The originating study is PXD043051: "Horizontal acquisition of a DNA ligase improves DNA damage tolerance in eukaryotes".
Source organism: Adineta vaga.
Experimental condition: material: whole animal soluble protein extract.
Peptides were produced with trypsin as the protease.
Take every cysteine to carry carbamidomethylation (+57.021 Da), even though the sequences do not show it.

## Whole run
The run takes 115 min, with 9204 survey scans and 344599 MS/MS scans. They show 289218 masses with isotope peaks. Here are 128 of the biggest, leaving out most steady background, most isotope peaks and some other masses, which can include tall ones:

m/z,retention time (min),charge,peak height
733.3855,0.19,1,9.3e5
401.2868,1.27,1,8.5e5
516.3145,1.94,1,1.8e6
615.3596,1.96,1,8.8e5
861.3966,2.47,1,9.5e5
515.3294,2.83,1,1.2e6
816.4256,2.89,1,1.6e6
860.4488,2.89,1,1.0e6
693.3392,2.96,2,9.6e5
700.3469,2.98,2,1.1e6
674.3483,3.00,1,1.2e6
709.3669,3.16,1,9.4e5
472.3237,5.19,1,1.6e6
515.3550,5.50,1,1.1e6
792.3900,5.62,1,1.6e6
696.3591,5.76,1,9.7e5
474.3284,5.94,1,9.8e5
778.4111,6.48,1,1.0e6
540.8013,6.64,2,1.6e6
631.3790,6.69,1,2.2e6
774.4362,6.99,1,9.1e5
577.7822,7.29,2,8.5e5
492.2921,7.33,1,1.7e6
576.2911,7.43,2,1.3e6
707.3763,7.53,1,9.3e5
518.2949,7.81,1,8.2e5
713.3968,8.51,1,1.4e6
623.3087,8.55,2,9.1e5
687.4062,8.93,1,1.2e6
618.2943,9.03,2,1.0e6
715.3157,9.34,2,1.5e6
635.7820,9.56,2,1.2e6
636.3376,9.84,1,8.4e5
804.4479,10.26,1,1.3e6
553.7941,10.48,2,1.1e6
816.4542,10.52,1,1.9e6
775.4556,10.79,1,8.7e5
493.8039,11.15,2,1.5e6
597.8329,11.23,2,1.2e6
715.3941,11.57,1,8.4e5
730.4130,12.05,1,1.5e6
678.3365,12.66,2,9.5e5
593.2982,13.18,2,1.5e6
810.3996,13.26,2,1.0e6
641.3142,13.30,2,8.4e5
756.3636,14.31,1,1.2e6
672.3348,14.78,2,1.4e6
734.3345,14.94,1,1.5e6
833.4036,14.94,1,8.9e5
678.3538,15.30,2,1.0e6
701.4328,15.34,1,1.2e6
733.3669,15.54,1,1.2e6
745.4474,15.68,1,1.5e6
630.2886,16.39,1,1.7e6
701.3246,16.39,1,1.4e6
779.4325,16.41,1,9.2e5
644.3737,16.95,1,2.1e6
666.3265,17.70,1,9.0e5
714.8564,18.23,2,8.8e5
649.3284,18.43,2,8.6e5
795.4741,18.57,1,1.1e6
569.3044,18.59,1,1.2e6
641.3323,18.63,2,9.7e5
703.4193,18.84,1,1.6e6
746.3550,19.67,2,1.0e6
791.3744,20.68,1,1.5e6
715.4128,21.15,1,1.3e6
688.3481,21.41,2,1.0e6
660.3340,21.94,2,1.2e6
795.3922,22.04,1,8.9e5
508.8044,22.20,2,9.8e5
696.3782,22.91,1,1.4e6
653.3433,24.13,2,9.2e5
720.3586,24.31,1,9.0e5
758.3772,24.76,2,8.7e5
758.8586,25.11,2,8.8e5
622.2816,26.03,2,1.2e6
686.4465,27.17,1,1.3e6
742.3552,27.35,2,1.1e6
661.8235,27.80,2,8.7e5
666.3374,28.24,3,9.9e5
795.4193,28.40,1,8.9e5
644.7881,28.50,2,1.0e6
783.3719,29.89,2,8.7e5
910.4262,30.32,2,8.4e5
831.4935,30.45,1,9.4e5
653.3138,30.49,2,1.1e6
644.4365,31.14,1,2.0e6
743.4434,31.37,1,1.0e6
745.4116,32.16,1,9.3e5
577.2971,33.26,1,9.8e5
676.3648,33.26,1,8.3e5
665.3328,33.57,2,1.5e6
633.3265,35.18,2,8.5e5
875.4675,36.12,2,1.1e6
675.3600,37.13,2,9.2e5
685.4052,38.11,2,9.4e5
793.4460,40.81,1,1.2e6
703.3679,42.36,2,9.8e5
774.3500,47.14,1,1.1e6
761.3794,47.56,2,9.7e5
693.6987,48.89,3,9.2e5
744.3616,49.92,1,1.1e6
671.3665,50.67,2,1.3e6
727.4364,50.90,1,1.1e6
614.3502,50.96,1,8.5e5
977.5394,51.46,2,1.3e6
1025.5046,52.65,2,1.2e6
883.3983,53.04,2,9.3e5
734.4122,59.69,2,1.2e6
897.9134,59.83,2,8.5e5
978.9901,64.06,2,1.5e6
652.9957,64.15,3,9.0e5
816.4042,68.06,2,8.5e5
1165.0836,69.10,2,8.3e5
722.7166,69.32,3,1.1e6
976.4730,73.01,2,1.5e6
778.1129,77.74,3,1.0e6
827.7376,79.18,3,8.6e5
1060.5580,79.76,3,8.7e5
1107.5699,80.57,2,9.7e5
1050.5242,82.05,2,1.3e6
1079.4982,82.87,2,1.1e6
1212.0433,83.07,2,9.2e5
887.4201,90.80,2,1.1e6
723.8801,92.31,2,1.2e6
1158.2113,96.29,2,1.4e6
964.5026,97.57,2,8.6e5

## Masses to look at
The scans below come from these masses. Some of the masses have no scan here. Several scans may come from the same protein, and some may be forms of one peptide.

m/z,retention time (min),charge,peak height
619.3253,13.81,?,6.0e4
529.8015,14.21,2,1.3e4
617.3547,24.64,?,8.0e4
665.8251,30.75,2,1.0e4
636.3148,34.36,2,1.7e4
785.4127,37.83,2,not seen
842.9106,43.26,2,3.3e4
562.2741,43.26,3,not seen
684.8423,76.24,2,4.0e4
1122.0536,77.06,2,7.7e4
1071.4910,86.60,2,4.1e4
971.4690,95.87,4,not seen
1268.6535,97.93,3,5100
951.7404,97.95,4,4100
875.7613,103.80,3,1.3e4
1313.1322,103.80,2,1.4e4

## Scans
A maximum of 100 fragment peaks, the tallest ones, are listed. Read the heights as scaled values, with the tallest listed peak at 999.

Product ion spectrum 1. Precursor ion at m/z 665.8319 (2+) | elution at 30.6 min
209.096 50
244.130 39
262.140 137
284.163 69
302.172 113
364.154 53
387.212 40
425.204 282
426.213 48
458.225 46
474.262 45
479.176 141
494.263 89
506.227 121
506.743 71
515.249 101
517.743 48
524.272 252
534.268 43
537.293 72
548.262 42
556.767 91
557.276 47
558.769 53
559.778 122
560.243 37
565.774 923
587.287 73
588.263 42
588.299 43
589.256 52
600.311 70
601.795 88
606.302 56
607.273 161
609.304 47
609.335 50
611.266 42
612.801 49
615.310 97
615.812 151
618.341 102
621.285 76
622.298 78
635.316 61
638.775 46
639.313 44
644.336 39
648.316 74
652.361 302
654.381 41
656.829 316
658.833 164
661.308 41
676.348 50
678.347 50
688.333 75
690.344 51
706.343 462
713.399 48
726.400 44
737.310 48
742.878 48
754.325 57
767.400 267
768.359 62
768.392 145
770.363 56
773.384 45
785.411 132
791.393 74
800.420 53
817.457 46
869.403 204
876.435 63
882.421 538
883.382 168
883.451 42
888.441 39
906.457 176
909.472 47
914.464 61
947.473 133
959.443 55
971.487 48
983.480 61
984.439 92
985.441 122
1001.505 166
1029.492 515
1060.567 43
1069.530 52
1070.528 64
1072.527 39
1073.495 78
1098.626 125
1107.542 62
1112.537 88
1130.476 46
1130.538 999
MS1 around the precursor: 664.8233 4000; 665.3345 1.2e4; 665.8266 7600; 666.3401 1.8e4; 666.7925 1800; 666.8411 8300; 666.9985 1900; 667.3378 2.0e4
Leading candidate: TVTFDDKVYDK (confident)
Labelled peaks: y2-H2O = 244.130 | y2 = 262.140 | b3-H2O = 284.163 | b3 = 302.172 | internal TFD = 364.154 | y3 = 425.204 | internal DDKV = 458.225 | internal TFDD = 479.176 | internal FDDK = 506.227 | y8^2 = 515.249 | y4 = 524.272 | y9-H2O^2 = 556.767 | y9^2 = 565.774 | y10-H2O^2 = 606.302 | y10^2 = 615.310 | y5 = 652.361 | parent-H2O^2 = 656.829 | y6 = 767.400 | y7 = 882.421 | b8-H2O = 888.441 | b8 = 906.457 | y8 = 1029.492 | b9 = 1069.530 | b9 M+1 = 1070.528 | y9-H2O = 1112.537 | y9 = 1130.538

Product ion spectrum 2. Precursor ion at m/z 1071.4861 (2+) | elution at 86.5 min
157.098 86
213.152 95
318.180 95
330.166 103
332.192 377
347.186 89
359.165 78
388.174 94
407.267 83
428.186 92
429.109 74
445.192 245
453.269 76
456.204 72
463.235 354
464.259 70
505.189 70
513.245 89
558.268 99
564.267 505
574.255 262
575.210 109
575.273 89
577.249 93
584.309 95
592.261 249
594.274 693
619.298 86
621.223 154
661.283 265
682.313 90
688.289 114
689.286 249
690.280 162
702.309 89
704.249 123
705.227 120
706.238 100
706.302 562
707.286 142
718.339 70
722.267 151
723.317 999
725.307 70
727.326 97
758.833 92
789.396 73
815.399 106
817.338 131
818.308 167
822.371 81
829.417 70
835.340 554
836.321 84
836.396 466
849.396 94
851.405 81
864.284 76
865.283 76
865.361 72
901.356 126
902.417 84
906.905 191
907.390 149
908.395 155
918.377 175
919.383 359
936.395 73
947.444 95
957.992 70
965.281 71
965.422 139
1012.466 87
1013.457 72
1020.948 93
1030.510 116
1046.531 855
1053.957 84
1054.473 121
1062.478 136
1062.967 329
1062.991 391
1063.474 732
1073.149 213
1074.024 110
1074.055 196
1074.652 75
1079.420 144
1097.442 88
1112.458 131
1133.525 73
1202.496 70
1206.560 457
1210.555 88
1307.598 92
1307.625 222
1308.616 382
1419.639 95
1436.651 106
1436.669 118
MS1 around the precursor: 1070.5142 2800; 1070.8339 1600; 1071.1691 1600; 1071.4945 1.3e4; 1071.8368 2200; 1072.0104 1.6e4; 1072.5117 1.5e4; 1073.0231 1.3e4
Leading candidate: TIDDFNETCPLLEMMANK (confident)
Labelled peaks: b3 = 330.166 | y3 = 332.192 | b4 = 445.192 | internal PLLE = 453.269 | y4 = 463.235 | a5 = 564.267 | b5-H2O = 574.255 | y5-NH3 = 577.249 | internal PLLEM = 584.309 | b5 = 592.261 | y5 = 594.274 | b6-H2O = 688.289 | b6-NH3 = 689.286 | b6 = 706.302 | y6 = 723.317 | b7-H2O = 817.338 | b7-NH3 = 818.308 | b7 = 835.340 | y7 = 836.396 | y14^2 = 849.396 | y15^2 = 906.905 | a8 = 908.395 | b8-H2O = 918.377 | b8-NH3 = 919.383 | b8 = 936.395 | y17^2 = 1020.948 | y9 = 1046.531 | parent-H2O^2 = 1062.478 | parent-NH3^2 = 1062.967 | parent-NH3^2 M+1 = 1063.474 | y10 = 1206.560 | y11 = 1307.625 | b12 = 1419.639 | y12 = 1436.651

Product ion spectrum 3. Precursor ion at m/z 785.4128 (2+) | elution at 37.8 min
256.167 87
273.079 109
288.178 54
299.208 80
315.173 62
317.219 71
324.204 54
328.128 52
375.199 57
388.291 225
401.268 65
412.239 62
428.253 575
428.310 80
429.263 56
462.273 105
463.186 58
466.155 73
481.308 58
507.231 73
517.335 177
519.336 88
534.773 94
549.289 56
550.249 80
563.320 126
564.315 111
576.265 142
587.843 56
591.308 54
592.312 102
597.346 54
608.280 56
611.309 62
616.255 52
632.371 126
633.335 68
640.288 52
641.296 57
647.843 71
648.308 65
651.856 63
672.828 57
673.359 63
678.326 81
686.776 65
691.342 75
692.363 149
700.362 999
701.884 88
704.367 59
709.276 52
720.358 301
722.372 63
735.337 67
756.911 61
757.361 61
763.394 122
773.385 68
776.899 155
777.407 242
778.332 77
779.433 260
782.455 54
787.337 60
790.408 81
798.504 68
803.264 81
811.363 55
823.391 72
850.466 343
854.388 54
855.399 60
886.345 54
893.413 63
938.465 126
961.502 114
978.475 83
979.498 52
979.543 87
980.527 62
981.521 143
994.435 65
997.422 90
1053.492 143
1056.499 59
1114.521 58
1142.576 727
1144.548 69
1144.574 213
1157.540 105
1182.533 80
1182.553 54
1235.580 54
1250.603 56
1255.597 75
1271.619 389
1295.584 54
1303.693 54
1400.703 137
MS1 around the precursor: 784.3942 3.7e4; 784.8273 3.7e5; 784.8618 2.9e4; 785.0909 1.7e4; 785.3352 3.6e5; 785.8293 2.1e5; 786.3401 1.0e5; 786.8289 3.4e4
Leading candidate: GLKEYEAFDELKK (confident)
Labelled peaks: b3 = 299.208 | y3 = 388.291 | b4 = 428.253 | internal EAFD = 463.186 | y4 = 517.335 | internal KEYE = 550.249 | a5 = 563.320 | b5 = 591.308 | y5 = 632.371 | b11^2 = 648.308 | a6 = 692.363 | y11^2 = 700.362 | b6 = 720.358 | y12^2 = 756.911 | b7-H2O = 773.385 | parent-NH3^2 = 776.899 | parent-NH3^2 M+1 = 777.407 | y6 = 779.433 | y7 = 850.466 | b8 = 938.465 | y8-H2O = 961.502 | b9 = 1053.492 | y9 = 1142.576 | b10 = 1182.533 | y10 = 1271.619

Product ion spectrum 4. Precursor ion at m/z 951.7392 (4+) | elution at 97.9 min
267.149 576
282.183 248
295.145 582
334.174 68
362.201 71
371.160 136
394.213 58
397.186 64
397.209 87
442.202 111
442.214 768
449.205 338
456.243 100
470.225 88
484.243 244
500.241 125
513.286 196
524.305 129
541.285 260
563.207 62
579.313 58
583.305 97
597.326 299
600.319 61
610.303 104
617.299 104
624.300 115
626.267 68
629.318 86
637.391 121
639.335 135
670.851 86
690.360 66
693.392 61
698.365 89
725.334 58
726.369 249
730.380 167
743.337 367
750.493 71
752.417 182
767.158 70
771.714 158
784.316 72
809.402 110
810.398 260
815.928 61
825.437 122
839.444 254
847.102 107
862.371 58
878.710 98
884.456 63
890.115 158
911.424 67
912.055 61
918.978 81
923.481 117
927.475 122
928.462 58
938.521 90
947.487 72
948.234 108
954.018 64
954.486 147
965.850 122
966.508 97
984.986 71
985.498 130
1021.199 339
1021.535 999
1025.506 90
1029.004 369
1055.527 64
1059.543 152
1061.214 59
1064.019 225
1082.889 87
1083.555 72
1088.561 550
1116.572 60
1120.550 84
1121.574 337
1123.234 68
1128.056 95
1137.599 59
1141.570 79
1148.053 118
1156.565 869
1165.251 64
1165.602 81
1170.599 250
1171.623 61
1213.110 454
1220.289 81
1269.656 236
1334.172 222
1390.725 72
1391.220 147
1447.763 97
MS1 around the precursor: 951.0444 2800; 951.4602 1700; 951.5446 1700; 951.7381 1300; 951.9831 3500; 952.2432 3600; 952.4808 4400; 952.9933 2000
Leading candidate: FFFVSDPALLEILGQASDSHTIQNHLLSVFDNTK (confident)
Labelled peaks: a2 = 267.149 | internal PAL = 282.183 | b2 = 295.145 | internal FVS = 334.174 | y3 = 362.201 | internal FFV = 394.213 | y7-NH3^2 = 397.186 | internal DPAL = 397.209 | b3 = 442.214 | internal FVSD = 449.205 | a4 = 513.286 | internal PALLE = 524.305 | b4 = 541.285 | b5-H2O = 610.303 | y5 = 624.300 | internal PALLEI = 637.391 | b6-H2O = 725.334 | b6 = 743.337 | y7 = 810.398 | b8 = 911.424 | y16-NH3^2 = 918.978 | y8 = 923.481 | y16^2 = 927.475 | parent-NH3^4 = 947.487 | y17^2 = 984.986 | y28^3 = 1021.199 | y28^3 M+1 = 1021.535 | y19-NH3^2 = 1055.527 | y29^3 = 1059.543 | y19^2 = 1064.019 | y30^3 = 1088.561 | y31^3 = 1121.574 | y20^2 = 1128.056 | b10 = 1137.599 | y21-NH3^2 = 1148.053 | y21^2 = 1156.565 | y32^3 = 1170.599 | y22^2 = 1213.110 | y23^2 = 1269.656 | y24^2 = 1334.172 | y25^2 = 1390.725 | y25^2 M+1 = 1391.220

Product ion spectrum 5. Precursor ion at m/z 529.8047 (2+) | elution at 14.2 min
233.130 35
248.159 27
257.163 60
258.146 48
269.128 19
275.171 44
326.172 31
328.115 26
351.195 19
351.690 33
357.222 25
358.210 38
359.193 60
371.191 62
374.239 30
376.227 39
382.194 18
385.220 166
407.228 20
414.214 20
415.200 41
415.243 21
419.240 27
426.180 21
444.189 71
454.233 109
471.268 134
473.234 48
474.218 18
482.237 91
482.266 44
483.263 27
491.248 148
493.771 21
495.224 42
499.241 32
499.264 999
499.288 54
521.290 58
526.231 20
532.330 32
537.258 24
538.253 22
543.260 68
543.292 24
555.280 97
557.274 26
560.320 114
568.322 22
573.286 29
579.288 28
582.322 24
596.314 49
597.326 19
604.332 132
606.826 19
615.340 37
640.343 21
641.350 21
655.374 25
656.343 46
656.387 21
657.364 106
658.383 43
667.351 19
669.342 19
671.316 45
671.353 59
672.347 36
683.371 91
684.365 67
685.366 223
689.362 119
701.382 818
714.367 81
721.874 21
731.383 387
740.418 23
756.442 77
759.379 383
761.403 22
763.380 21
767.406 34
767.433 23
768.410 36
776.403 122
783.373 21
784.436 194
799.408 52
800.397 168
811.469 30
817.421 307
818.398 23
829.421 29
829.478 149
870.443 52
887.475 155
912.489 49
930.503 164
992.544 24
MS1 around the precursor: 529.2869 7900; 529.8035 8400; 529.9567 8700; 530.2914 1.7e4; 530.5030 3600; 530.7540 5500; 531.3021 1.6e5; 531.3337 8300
Leading candidate: KIQEWVQK (confident)
Labelled peaks: y2-H2O = 257.163 | y2-NH3 = 258.146 | y2 = 275.171 | internal IQE = 371.191 | y3 = 374.239 | internal WVQ = 414.214 | internal EWV = 415.200 | internal QEW-H2O = 426.180 | internal QEW = 444.189 | b4-NH3 = 482.266 | b4 = 499.288 | parent-NH3^2 = 521.290 | internal QEWV = 543.260 | y4-NH3 = 543.292 | internal IQEW = 557.274 | y4 = 560.320 | b5-H2O = 667.351 | y5-H2O = 671.353 | b5 = 685.366 | y5 = 689.362 | a6 = 756.442 | b6-NH3 = 767.406 | b6 = 784.436 | y6-H2O = 799.408 | y6-NH3 = 800.397 | y6 = 817.421 | b7 = 912.489 | y7 = 930.503

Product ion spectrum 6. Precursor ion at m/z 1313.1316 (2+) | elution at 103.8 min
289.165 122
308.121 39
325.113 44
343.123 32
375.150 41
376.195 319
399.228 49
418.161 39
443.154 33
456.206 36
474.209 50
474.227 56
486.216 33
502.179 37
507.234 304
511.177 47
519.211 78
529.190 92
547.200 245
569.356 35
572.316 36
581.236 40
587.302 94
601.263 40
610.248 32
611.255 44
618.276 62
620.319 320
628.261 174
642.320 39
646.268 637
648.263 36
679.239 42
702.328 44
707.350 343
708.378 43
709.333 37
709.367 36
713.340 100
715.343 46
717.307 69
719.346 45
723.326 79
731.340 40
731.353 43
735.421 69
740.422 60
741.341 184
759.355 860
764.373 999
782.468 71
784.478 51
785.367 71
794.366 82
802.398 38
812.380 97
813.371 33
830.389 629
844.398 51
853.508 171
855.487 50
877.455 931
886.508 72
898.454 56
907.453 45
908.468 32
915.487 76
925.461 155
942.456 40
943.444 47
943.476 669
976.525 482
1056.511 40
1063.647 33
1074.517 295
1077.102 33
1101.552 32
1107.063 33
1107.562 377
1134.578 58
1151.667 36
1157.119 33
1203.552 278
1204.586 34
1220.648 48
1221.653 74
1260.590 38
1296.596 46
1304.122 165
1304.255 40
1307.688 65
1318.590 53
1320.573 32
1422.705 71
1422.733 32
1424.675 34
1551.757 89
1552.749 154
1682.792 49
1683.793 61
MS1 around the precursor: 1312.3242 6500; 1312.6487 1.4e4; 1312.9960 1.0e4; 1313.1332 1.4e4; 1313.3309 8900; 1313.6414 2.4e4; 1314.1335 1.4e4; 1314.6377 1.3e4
Leading candidate: GDSTGEVIALMEDSLMVLGSLMSNR (confident)
Labelled peaks: y2 = 289.165 | b4-H2O = 343.123 | internal STGE = 375.150 | y3 = 376.195 | internal GEVI = 399.228 | b5 = 418.161 | y4 = 507.234 | b6-H2O = 529.190 | b6 = 547.200 | a7 = 618.276 | y5 = 620.319 | b7-H2O = 628.261 | b7 = 646.268 | y6 = 707.350 | a8 = 731.353 | b8-H2O = 741.341 | b8 = 759.355 | y7 = 764.373 | a9 = 802.398 | b9-H2O = 812.380 | b9 = 830.389 | y8 = 877.455 | y16^2 = 898.454 | b10-H2O = 925.461 | b10 = 943.476 | y9 = 976.525 | b11-H2O = 1056.511 | b11 = 1074.517 | y10 = 1107.562 | b12 = 1203.552 | y11 = 1220.648 | parent-H2O^2 = 1304.122 | y12 = 1307.688 | b13 = 1318.590 | y13 = 1422.705 | y14 = 1551.757 | y14 M+1 = 1552.749 | y15 = 1682.792 | y15 M+1 = 1683.793

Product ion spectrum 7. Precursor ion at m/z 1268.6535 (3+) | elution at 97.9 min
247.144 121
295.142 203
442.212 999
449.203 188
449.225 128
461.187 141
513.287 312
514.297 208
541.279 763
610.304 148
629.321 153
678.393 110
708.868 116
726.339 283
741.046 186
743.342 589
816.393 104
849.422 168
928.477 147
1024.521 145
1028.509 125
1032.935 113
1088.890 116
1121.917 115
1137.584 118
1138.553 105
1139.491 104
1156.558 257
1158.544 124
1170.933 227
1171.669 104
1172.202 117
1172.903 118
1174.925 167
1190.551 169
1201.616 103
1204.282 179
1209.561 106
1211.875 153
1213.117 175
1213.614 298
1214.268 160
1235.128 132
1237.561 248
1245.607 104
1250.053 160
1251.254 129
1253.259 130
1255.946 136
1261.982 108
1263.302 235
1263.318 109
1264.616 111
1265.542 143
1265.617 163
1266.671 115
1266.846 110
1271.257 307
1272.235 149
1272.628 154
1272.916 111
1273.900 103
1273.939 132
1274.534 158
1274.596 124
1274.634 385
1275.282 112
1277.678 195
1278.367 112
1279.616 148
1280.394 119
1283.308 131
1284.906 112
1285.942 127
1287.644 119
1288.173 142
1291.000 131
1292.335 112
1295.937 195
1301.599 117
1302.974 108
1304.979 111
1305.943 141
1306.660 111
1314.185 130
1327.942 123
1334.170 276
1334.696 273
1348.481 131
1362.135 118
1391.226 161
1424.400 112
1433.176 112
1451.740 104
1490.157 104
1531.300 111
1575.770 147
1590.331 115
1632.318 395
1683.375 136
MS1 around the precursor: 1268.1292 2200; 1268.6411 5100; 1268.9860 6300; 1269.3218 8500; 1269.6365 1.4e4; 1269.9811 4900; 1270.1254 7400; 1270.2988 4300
Same neutral mass as scan 4, in a different charge state and at about the same time. Shared peaks include that scan's b2, b3, b4, b6, b10, y21^2, y22^2 and y24^2.
Leading candidate: FFFVSDPALLEILGQASDSHTIQNHLLSVFDNTK (fairly confident)
Labelled peaks: b2 = 295.142 | b3 = 442.212 | internal FVSD = 449.203 | a4 = 513.287 | b4 = 541.279 | b5-H2O = 610.304 | b6 = 743.342 | b9 = 1024.521 | y18^2 = 1028.509 | b10 = 1137.584 | b21^2 = 1138.553 | y21^2 = 1156.558 | y22^2 = 1213.117 | y22^2 M+1 = 1213.614 | y11 = 1287.644 | y24^2 = 1334.170 | y28^2 = 1531.300 | y30^2 = 1632.318

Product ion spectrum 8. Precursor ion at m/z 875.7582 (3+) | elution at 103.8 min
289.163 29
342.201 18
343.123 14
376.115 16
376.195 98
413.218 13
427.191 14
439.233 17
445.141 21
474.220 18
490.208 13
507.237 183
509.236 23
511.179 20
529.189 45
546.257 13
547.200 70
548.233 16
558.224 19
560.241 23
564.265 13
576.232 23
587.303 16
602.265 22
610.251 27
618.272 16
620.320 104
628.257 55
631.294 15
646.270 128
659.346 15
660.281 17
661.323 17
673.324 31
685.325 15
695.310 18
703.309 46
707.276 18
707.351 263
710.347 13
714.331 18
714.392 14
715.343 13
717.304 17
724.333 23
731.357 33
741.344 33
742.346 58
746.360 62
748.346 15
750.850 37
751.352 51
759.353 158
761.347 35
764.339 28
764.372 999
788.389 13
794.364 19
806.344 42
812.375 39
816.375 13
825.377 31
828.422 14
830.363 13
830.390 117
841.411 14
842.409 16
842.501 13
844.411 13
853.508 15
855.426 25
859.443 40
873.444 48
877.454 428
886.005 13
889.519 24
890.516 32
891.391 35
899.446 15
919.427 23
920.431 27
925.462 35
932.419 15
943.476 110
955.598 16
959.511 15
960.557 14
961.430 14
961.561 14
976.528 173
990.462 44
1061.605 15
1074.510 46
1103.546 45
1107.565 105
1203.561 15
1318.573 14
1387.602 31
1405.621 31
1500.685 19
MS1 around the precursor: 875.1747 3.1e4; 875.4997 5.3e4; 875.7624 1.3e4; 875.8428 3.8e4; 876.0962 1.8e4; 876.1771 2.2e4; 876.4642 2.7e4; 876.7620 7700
The same neutral mass as scan 6, in a different charge state and at about the same time. The peaks in common include scan 6's y3, y4, y5, y6, y7, y8, y9 and y10.
Leading candidate: GDSTGEVIALMEDSLMVLGSLMSNR (confident)
Labelled peaks: y2 = 289.163 | internal EVI = 342.201 | b4-H2O = 343.123 | internal MED = 376.115 | y3 = 376.195 | y8^2 = 439.233 | y4-NH3 = 490.208 | y4 = 507.237 | b6-H2O = 529.189 | b6 = 547.200 | a7 = 618.272 | y5 = 620.320 | b7-H2O = 628.257 | b7 = 646.270 | y6 = 707.351 | a8 = 731.357 | b8-H2O = 741.344 | y7-H2O = 746.360 | b8 = 759.353 | y7 = 764.372 | b9-H2O = 812.375 | b9 = 830.390 | y8-H2O = 859.443 | y8 = 877.454 | b10-H2O = 925.462 | b10 = 943.476 | y9 = 976.528 | b11 = 1074.510 | y10 = 1107.565 | b12 = 1203.561 | b13 = 1318.573 | b14-H2O = 1387.602 | b14 = 1405.621 | b15-H2O = 1500.685

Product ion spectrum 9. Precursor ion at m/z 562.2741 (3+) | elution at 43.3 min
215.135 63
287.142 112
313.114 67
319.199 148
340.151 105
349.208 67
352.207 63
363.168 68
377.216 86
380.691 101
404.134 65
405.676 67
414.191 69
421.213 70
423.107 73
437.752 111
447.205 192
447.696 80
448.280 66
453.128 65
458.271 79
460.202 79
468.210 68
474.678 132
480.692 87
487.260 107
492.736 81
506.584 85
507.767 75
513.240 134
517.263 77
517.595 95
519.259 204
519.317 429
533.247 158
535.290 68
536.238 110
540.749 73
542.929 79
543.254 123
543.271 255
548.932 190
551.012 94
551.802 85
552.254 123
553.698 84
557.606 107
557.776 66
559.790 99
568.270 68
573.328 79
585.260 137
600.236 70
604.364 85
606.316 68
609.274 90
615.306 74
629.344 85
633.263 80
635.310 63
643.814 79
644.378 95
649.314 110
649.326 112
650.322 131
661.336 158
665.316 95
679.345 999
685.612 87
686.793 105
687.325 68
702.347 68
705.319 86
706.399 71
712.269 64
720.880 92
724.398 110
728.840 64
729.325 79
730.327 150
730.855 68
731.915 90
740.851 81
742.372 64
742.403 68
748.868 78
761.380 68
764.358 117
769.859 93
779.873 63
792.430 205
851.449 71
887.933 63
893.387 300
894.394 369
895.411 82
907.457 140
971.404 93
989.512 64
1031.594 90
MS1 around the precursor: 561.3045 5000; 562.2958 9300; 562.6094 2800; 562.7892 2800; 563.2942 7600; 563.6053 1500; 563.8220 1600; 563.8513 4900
Leading candidate: YKEDIEDICISATK (confident)
Labelled peaks: y3 = 319.199 | b3 = 421.213 | b7^2 = 447.205 | y5 = 519.317 | b4 = 536.238 | b5 = 649.314 | y6-H2O = 661.336 | y6 = 679.345 | y13^2 = 761.380 | b13^2 = 769.859 | y7 = 792.430 | b7 = 893.387 | y8 = 907.457

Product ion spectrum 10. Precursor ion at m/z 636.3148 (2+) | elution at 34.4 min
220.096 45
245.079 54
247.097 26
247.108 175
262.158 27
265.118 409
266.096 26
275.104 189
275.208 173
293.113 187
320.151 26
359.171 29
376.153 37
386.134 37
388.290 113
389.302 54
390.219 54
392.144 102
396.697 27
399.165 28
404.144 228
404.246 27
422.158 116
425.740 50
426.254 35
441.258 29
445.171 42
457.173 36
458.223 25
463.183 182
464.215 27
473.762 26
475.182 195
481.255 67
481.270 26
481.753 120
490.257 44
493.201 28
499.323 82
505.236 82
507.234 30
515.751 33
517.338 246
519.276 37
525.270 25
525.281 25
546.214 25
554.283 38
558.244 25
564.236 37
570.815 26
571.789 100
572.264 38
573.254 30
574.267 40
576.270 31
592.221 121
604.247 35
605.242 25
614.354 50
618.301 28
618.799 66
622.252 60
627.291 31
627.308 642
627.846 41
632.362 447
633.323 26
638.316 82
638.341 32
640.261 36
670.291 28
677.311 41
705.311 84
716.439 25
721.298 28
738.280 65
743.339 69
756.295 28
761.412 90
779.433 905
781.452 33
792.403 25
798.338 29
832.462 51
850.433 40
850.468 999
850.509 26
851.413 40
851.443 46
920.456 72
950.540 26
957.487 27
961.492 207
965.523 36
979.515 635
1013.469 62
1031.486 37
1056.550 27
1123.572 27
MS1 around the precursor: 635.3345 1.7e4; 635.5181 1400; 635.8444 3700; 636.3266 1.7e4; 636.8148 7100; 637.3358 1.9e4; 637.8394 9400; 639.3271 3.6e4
Compared with scan 3, the neutral mass is about 298.20 Da lighter. Shared peaks include that scan's y3, y4, y5, y6 and y7. Shifted by that mass: scan 3's b5 to 293.113 (b2 here), b6 to 422.158 (b3 here), b8 to 640.261 (b5 here).
Leading candidate: EYEAFDELKK (confident)
Labelled peaks: internal DE = 245.079 | a2 = 265.118 | b2-H2O = 275.104 | y2 = 275.208 | b2 = 293.113 | y3 = 388.290 | y6^2 = 390.219 | internal FDE = 392.144 | b3-H2O = 404.144 | b3 = 422.158 | y7^2 = 425.740 | internal EAFD = 463.183 | b4-H2O = 475.182 | y8-H2O^2 = 481.255 | y8-NH3^2 = 481.753 | y8^2 = 490.257 | b4 = 493.201 | y4-H2O = 499.323 | y4 = 517.338 | y9^2 = 571.789 | y5-H2O = 614.354 | b5-H2O = 622.252 | parent-H2O^2 = 627.308 | y5 = 632.362 | b5 = 640.261 | y6-H2O = 761.412 | y6 = 779.433 | y7-H2O = 832.462 | y7 = 850.468 | y8-H2O = 961.492 | y8 = 979.515

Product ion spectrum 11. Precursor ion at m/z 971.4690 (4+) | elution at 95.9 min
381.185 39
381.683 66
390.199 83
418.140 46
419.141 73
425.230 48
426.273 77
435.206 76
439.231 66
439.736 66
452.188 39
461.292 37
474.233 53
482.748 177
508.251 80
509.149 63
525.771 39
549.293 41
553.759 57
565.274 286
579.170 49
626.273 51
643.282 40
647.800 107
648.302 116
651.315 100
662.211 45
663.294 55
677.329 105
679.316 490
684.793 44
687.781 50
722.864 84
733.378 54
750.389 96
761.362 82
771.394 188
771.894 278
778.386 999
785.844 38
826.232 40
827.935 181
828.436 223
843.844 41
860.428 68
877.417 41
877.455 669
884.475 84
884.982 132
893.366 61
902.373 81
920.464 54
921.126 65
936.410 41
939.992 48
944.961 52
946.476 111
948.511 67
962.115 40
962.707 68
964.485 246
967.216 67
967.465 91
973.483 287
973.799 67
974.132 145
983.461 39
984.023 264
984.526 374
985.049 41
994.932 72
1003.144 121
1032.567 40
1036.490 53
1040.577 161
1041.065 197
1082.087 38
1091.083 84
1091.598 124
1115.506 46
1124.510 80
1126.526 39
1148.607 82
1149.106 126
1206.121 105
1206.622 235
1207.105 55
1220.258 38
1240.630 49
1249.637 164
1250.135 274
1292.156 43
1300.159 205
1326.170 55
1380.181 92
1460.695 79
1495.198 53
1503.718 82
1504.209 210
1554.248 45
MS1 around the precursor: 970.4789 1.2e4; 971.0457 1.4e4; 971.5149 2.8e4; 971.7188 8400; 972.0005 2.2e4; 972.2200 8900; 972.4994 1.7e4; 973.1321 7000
Leading candidate: unknown

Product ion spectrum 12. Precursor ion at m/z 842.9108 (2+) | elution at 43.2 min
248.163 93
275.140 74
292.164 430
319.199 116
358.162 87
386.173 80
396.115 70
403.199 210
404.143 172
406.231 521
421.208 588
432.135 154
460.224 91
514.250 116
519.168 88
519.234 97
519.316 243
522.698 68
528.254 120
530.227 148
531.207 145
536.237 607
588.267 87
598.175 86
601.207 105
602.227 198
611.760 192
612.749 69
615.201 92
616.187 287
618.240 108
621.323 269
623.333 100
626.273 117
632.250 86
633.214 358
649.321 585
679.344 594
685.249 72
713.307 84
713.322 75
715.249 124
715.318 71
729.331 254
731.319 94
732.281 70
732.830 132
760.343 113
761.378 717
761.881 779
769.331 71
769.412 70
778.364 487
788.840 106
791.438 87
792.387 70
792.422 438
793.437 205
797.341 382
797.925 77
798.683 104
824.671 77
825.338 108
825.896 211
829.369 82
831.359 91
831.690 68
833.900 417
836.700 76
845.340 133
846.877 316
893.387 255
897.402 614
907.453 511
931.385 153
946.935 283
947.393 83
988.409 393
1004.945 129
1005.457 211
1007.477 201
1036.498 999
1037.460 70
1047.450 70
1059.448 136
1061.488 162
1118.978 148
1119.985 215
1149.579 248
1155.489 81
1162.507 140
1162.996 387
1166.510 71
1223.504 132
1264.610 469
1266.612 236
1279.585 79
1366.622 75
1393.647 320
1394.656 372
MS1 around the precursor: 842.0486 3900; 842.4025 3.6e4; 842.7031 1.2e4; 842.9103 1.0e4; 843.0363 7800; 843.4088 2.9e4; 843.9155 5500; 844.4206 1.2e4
Same neutral mass as scan 9, at another charge and at about the same time. Recurring here: scan 9's b5, b7, y3, y5, y6, y7, y8 and y13^2.
Leading candidate: YKEDIEDICISATK (confident)
Labelled peaks: y2 = 248.163 | b2-NH3 = 275.140 | b2 = 292.164 | y3 = 319.199 | internal EDI = 358.162 | b3-H2O = 403.199 | y4 = 406.231 | b3 = 421.208 | y5 = 519.316 | b4 = 536.237 | a5 = 621.323 | b5 = 649.321 | y6 = 679.344 | b6-H2O = 760.343 | y13^2 = 761.378 | y13^2 M+1 = 761.881 | b6 = 778.364 | y7 = 792.422 | parent-H2O^2 = 833.900 | b7 = 893.387 | y8 = 907.453 | y9 = 1036.498 | y10 = 1149.579 | b9 = 1166.510 | y11 = 1264.610 | b10 = 1279.585 | b11 = 1366.622 | y12 = 1393.647 | y12 M+1 = 1394.656

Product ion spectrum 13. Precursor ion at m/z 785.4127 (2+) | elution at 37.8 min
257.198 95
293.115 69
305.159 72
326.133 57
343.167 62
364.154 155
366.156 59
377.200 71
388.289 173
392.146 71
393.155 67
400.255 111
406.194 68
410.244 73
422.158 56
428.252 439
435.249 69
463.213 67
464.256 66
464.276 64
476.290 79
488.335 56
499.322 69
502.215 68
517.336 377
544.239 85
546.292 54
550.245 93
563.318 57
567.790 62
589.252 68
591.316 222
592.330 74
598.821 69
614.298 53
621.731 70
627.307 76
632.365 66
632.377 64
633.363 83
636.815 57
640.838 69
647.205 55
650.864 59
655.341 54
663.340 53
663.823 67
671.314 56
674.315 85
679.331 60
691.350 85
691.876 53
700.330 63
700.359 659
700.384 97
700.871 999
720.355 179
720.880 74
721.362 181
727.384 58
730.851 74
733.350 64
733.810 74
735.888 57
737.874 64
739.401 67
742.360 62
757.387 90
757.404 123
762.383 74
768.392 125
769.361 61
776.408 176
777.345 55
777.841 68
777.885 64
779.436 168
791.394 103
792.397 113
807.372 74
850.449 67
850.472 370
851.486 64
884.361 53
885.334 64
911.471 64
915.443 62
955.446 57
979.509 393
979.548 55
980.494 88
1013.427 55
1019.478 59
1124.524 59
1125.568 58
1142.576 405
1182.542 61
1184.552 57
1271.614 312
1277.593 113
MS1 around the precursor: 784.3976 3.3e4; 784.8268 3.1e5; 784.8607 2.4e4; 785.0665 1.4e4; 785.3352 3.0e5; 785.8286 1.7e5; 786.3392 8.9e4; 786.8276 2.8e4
The same precursor as scan 3 and at about the same time. Shared peaks include scan 3's y3, y4, y5, y6, y7, y9, y10 and y11^2.
Leading candidate: GLKEYEAFDELKK (confident)
Labelled peaks: y2-H2O = 257.198 | internal EY = 293.115 | internal YEA = 364.154 | y3 = 388.289 | internal FDE = 392.146 | a4 = 400.255 | b4-H2O = 410.244 | internal EYE = 422.158 | b4 = 428.252 | y4-H2O = 499.322 | y4 = 517.336 | a5 = 563.318 | b5 = 591.316 | y10-H2O^2 = 627.307 | y5 = 632.365 | y11-H2O^2 = 691.350 | y11^2 = 700.359 | b6 = 720.355 | parent-H2O^2 = 776.408 | y6 = 779.436 | b7 = 791.394 | y7 = 850.472 | y8 = 979.509 | y9-NH3 = 1125.568 | y9 = 1142.576 | b10 = 1182.542 | y10 = 1271.614 | b11-H2O = 1277.593

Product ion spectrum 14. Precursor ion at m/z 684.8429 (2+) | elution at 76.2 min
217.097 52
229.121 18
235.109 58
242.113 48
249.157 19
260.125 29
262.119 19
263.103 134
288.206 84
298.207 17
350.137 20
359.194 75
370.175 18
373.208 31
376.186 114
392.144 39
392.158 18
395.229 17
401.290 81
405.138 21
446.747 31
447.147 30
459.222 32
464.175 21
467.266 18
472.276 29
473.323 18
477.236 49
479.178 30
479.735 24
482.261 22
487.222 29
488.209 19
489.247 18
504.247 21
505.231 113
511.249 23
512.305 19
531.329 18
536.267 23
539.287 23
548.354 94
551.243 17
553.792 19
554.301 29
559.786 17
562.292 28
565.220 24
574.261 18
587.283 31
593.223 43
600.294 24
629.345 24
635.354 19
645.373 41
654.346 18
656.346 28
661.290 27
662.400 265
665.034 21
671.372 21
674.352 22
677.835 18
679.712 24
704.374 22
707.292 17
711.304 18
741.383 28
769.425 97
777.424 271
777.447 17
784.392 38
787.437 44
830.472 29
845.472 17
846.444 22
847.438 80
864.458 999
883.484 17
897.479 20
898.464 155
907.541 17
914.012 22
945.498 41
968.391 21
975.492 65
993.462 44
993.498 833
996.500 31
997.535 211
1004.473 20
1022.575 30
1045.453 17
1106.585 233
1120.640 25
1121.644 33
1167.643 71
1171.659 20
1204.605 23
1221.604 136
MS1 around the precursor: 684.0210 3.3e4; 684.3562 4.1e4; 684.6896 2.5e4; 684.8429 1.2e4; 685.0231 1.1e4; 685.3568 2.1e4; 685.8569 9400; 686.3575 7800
Leading candidate: FDIESDNFLLR (confident)
Labelled peaks: a2 = 235.109 | internal NF = 262.119 | b2 = 263.103 | y2 = 288.206 | b3 = 376.186 | y3 = 401.290 | internal SDNF = 464.175 | a4 = 477.236 | b4-H2O = 487.222 | b4 = 505.231 | y4-NH3 = 531.329 | y4 = 548.354 | y9^2 = 553.792 | b5-H2O = 574.261 | y5-NH3 = 645.373 | y5 = 662.400 | b6 = 707.292 | y6 = 777.424 | y7-H2O = 846.444 | y7-NH3 = 847.438 | y7 = 864.458 | b8 = 968.391 | y8-H2O = 975.492 | y8 = 993.498 | y9 = 1106.585 | y10 = 1221.604
Apparently also in the isolation window: TTGIVEINFTFK, 2+, precursor 685.37. Ions: b3 = 260.125 | b4 = 373.208 | y3 = 395.229 | b5 = 472.276 | y6 = 769.425 | y7 = 898.464 | y8 = 997.535 | y10 = 1167.643

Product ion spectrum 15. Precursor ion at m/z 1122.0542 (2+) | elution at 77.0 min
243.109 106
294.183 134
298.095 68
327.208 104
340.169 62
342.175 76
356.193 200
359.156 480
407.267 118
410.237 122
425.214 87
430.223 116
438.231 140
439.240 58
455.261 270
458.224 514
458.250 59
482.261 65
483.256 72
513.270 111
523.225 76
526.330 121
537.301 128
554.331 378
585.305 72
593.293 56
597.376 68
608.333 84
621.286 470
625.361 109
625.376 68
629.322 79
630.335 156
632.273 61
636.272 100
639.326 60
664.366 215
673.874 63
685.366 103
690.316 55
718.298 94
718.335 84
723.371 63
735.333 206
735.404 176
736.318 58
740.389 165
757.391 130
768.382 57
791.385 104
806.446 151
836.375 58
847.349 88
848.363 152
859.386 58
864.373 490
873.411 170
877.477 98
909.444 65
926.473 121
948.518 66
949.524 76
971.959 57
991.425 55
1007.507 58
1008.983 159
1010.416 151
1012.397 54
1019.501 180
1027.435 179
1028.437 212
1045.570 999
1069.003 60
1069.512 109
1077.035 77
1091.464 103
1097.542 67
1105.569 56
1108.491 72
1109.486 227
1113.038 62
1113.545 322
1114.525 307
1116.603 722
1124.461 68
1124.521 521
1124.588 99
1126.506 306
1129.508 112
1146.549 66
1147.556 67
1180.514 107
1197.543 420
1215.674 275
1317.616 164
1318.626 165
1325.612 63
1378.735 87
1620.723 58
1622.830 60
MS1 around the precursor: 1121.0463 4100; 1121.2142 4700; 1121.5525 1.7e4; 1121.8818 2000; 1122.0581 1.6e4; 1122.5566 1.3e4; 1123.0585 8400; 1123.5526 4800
Leading candidate: LNQVVADWGNQNFQFSTFK (confident)
Labelled peaks: y2 = 294.183 | b3 = 356.193 | b4-NH3 = 438.231 | b4 = 455.261 | y4 = 482.261 | b5-NH3 = 537.301 | b5 = 554.331 | b6-NH3 = 608.333 | b6 = 625.361 | y5 = 629.322 | b7-NH3 = 723.371 | b7 = 740.389 | y6 = 757.391 | y14-H2O^2 = 836.375 | b8-NH3 = 909.444 | b8 = 926.473 | b10 = 1097.542 | parent-H2O^2 = 1113.038 | parent-NH3^2 = 1113.545 | y9 = 1146.549 | y9 M+1 = 1147.556 | y11 = 1317.616 | y11 M+1 = 1318.626

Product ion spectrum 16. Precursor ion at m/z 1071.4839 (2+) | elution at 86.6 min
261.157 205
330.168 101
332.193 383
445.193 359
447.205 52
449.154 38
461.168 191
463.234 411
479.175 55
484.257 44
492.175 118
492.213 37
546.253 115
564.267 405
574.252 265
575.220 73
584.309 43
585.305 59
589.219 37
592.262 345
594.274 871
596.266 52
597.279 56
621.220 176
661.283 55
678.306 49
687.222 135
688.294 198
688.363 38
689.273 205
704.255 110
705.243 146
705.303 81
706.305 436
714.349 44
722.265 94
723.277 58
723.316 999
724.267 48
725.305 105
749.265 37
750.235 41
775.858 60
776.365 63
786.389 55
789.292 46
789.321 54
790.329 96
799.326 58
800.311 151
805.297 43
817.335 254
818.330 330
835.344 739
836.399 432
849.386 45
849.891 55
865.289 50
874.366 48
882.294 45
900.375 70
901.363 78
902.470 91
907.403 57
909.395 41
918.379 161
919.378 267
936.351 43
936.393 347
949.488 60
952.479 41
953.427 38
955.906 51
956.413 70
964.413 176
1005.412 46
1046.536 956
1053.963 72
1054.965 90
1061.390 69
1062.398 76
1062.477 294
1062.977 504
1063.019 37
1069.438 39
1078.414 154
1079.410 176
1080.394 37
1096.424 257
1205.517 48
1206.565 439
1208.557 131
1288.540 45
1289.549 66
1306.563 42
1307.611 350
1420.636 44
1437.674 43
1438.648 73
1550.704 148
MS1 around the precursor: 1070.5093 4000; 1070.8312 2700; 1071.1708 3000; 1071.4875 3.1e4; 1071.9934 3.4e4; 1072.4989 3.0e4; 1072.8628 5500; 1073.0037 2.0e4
The same precursor as scan 2 and at about the same time. The peaks in common include scan 2's y4, y5, y6, y7, y9, y10, y11 and y14^2.
Leading candidate: TIDDFNETCPLLEMMANK (confident)
Labelled peaks: y2 = 261.157 | b3 = 330.168 | y3 = 332.193 | b4 = 445.193 | y4 = 463.234 | internal CPLL = 484.257 | internal DDFN = 492.175 | a5 = 564.267 | b5-H2O = 574.252 | internal PLLEM = 584.309 | b5 = 592.262 | y5 = 594.274 | a6 = 678.306 | b6-H2O = 688.294 | b6-NH3 = 689.273 | y6-H2O = 705.303 | b6 = 706.305 | y6 = 723.316 | y13^2 = 775.858 | y13^2 M+1 = 776.365 | b7-H2O = 817.335 | b7 = 835.344 | y7 = 836.399 | y14^2 = 849.386 | y14^2 M+1 = 849.891 | b8-H2O = 918.379 | b8 = 936.393 | y8 = 949.488 | y16-NH3^2 = 955.906 | y16-NH3^2 M+1 = 956.413 | y16^2 = 964.413 | y9 = 1046.536 | parent-H2O^2 = 1062.477 | parent-NH3^2 = 1062.977 | b9-H2O = 1078.414 | b9-H2O M+1 = 1079.410 | b9 = 1096.424 | y10 = 1206.565 | b11-H2O = 1288.540 | b11-H2O M+1 = 1289.549 | b11 = 1306.563 | y11 = 1307.611 | y13 = 1550.704

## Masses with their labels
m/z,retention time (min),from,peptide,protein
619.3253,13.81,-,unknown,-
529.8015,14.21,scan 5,KIQEWVQK,AAA+ ATPase domain-containing protein (A0A813XL64)
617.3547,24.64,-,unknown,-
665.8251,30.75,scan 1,TVTFDDKVYDK,AAA+ ATPase domain-containing protein (A0A813XL64)
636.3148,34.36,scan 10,EYEAFDELKK,AAA+ ATPase domain-containing protein (A0A813XL64)
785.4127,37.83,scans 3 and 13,GLKEYEAFDELKK,AAA+ ATPase domain-containing protein (A0A813XL64)
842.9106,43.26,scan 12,YKEDIEDICISATK,AAA+ ATPase domain-containing protein (A0A813XL64)
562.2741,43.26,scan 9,YKEDIEDICISATK,AAA+ ATPase domain-containing protein (A0A813XL64)
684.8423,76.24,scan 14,FDIESDNFLLR,AAA+ ATPase domain-containing protein (A0A813XL64)
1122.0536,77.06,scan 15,LNQVVADWGNQNFQFSTFK,AAA+ ATPase domain-containing protein (A0A813XL64)
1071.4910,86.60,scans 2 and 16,TIDDFNETCPLLEMMANK,AAA+ ATPase domain-containing protein (A0A813XL64)
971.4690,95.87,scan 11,unknown,-
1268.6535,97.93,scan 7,FFFVSDPALLEILGQASDSHTIQNHLLSVFDNTK,AAA+ ATPase domain-containing protein (A0A813XL64)
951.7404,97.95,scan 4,FFFVSDPALLEILGQASDSHTIQNHLLSVFDNTK,AAA+ ATPase domain-containing protein (A0A813XL64)
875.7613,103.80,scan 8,GDSTGEVIALMEDSLMVLGSLMSNR,AAA+ ATPase domain-containing protein (A0A813XL64)
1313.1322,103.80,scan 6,GDSTGEVIALMEDSLMVLGSLMSNR,AAA+ ATPase domain-containing protein (A0A813XL64)

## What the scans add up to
- Scans 1, 2, 3, 4, 5, 6, 7, 8, 9, 10, 12, 13, 14, 15 and 16: 10 peptides of AAA+ ATPase domain-containing protein (EDS130_LOCUS8074, A0A813XL64, Adineta ricciae). These scans cover residues 1444-1474, 1492-1502, 1512-1525, 1533-1551, 1560-1584, 1592-1599 and 1702-1746 of its 5078 residues.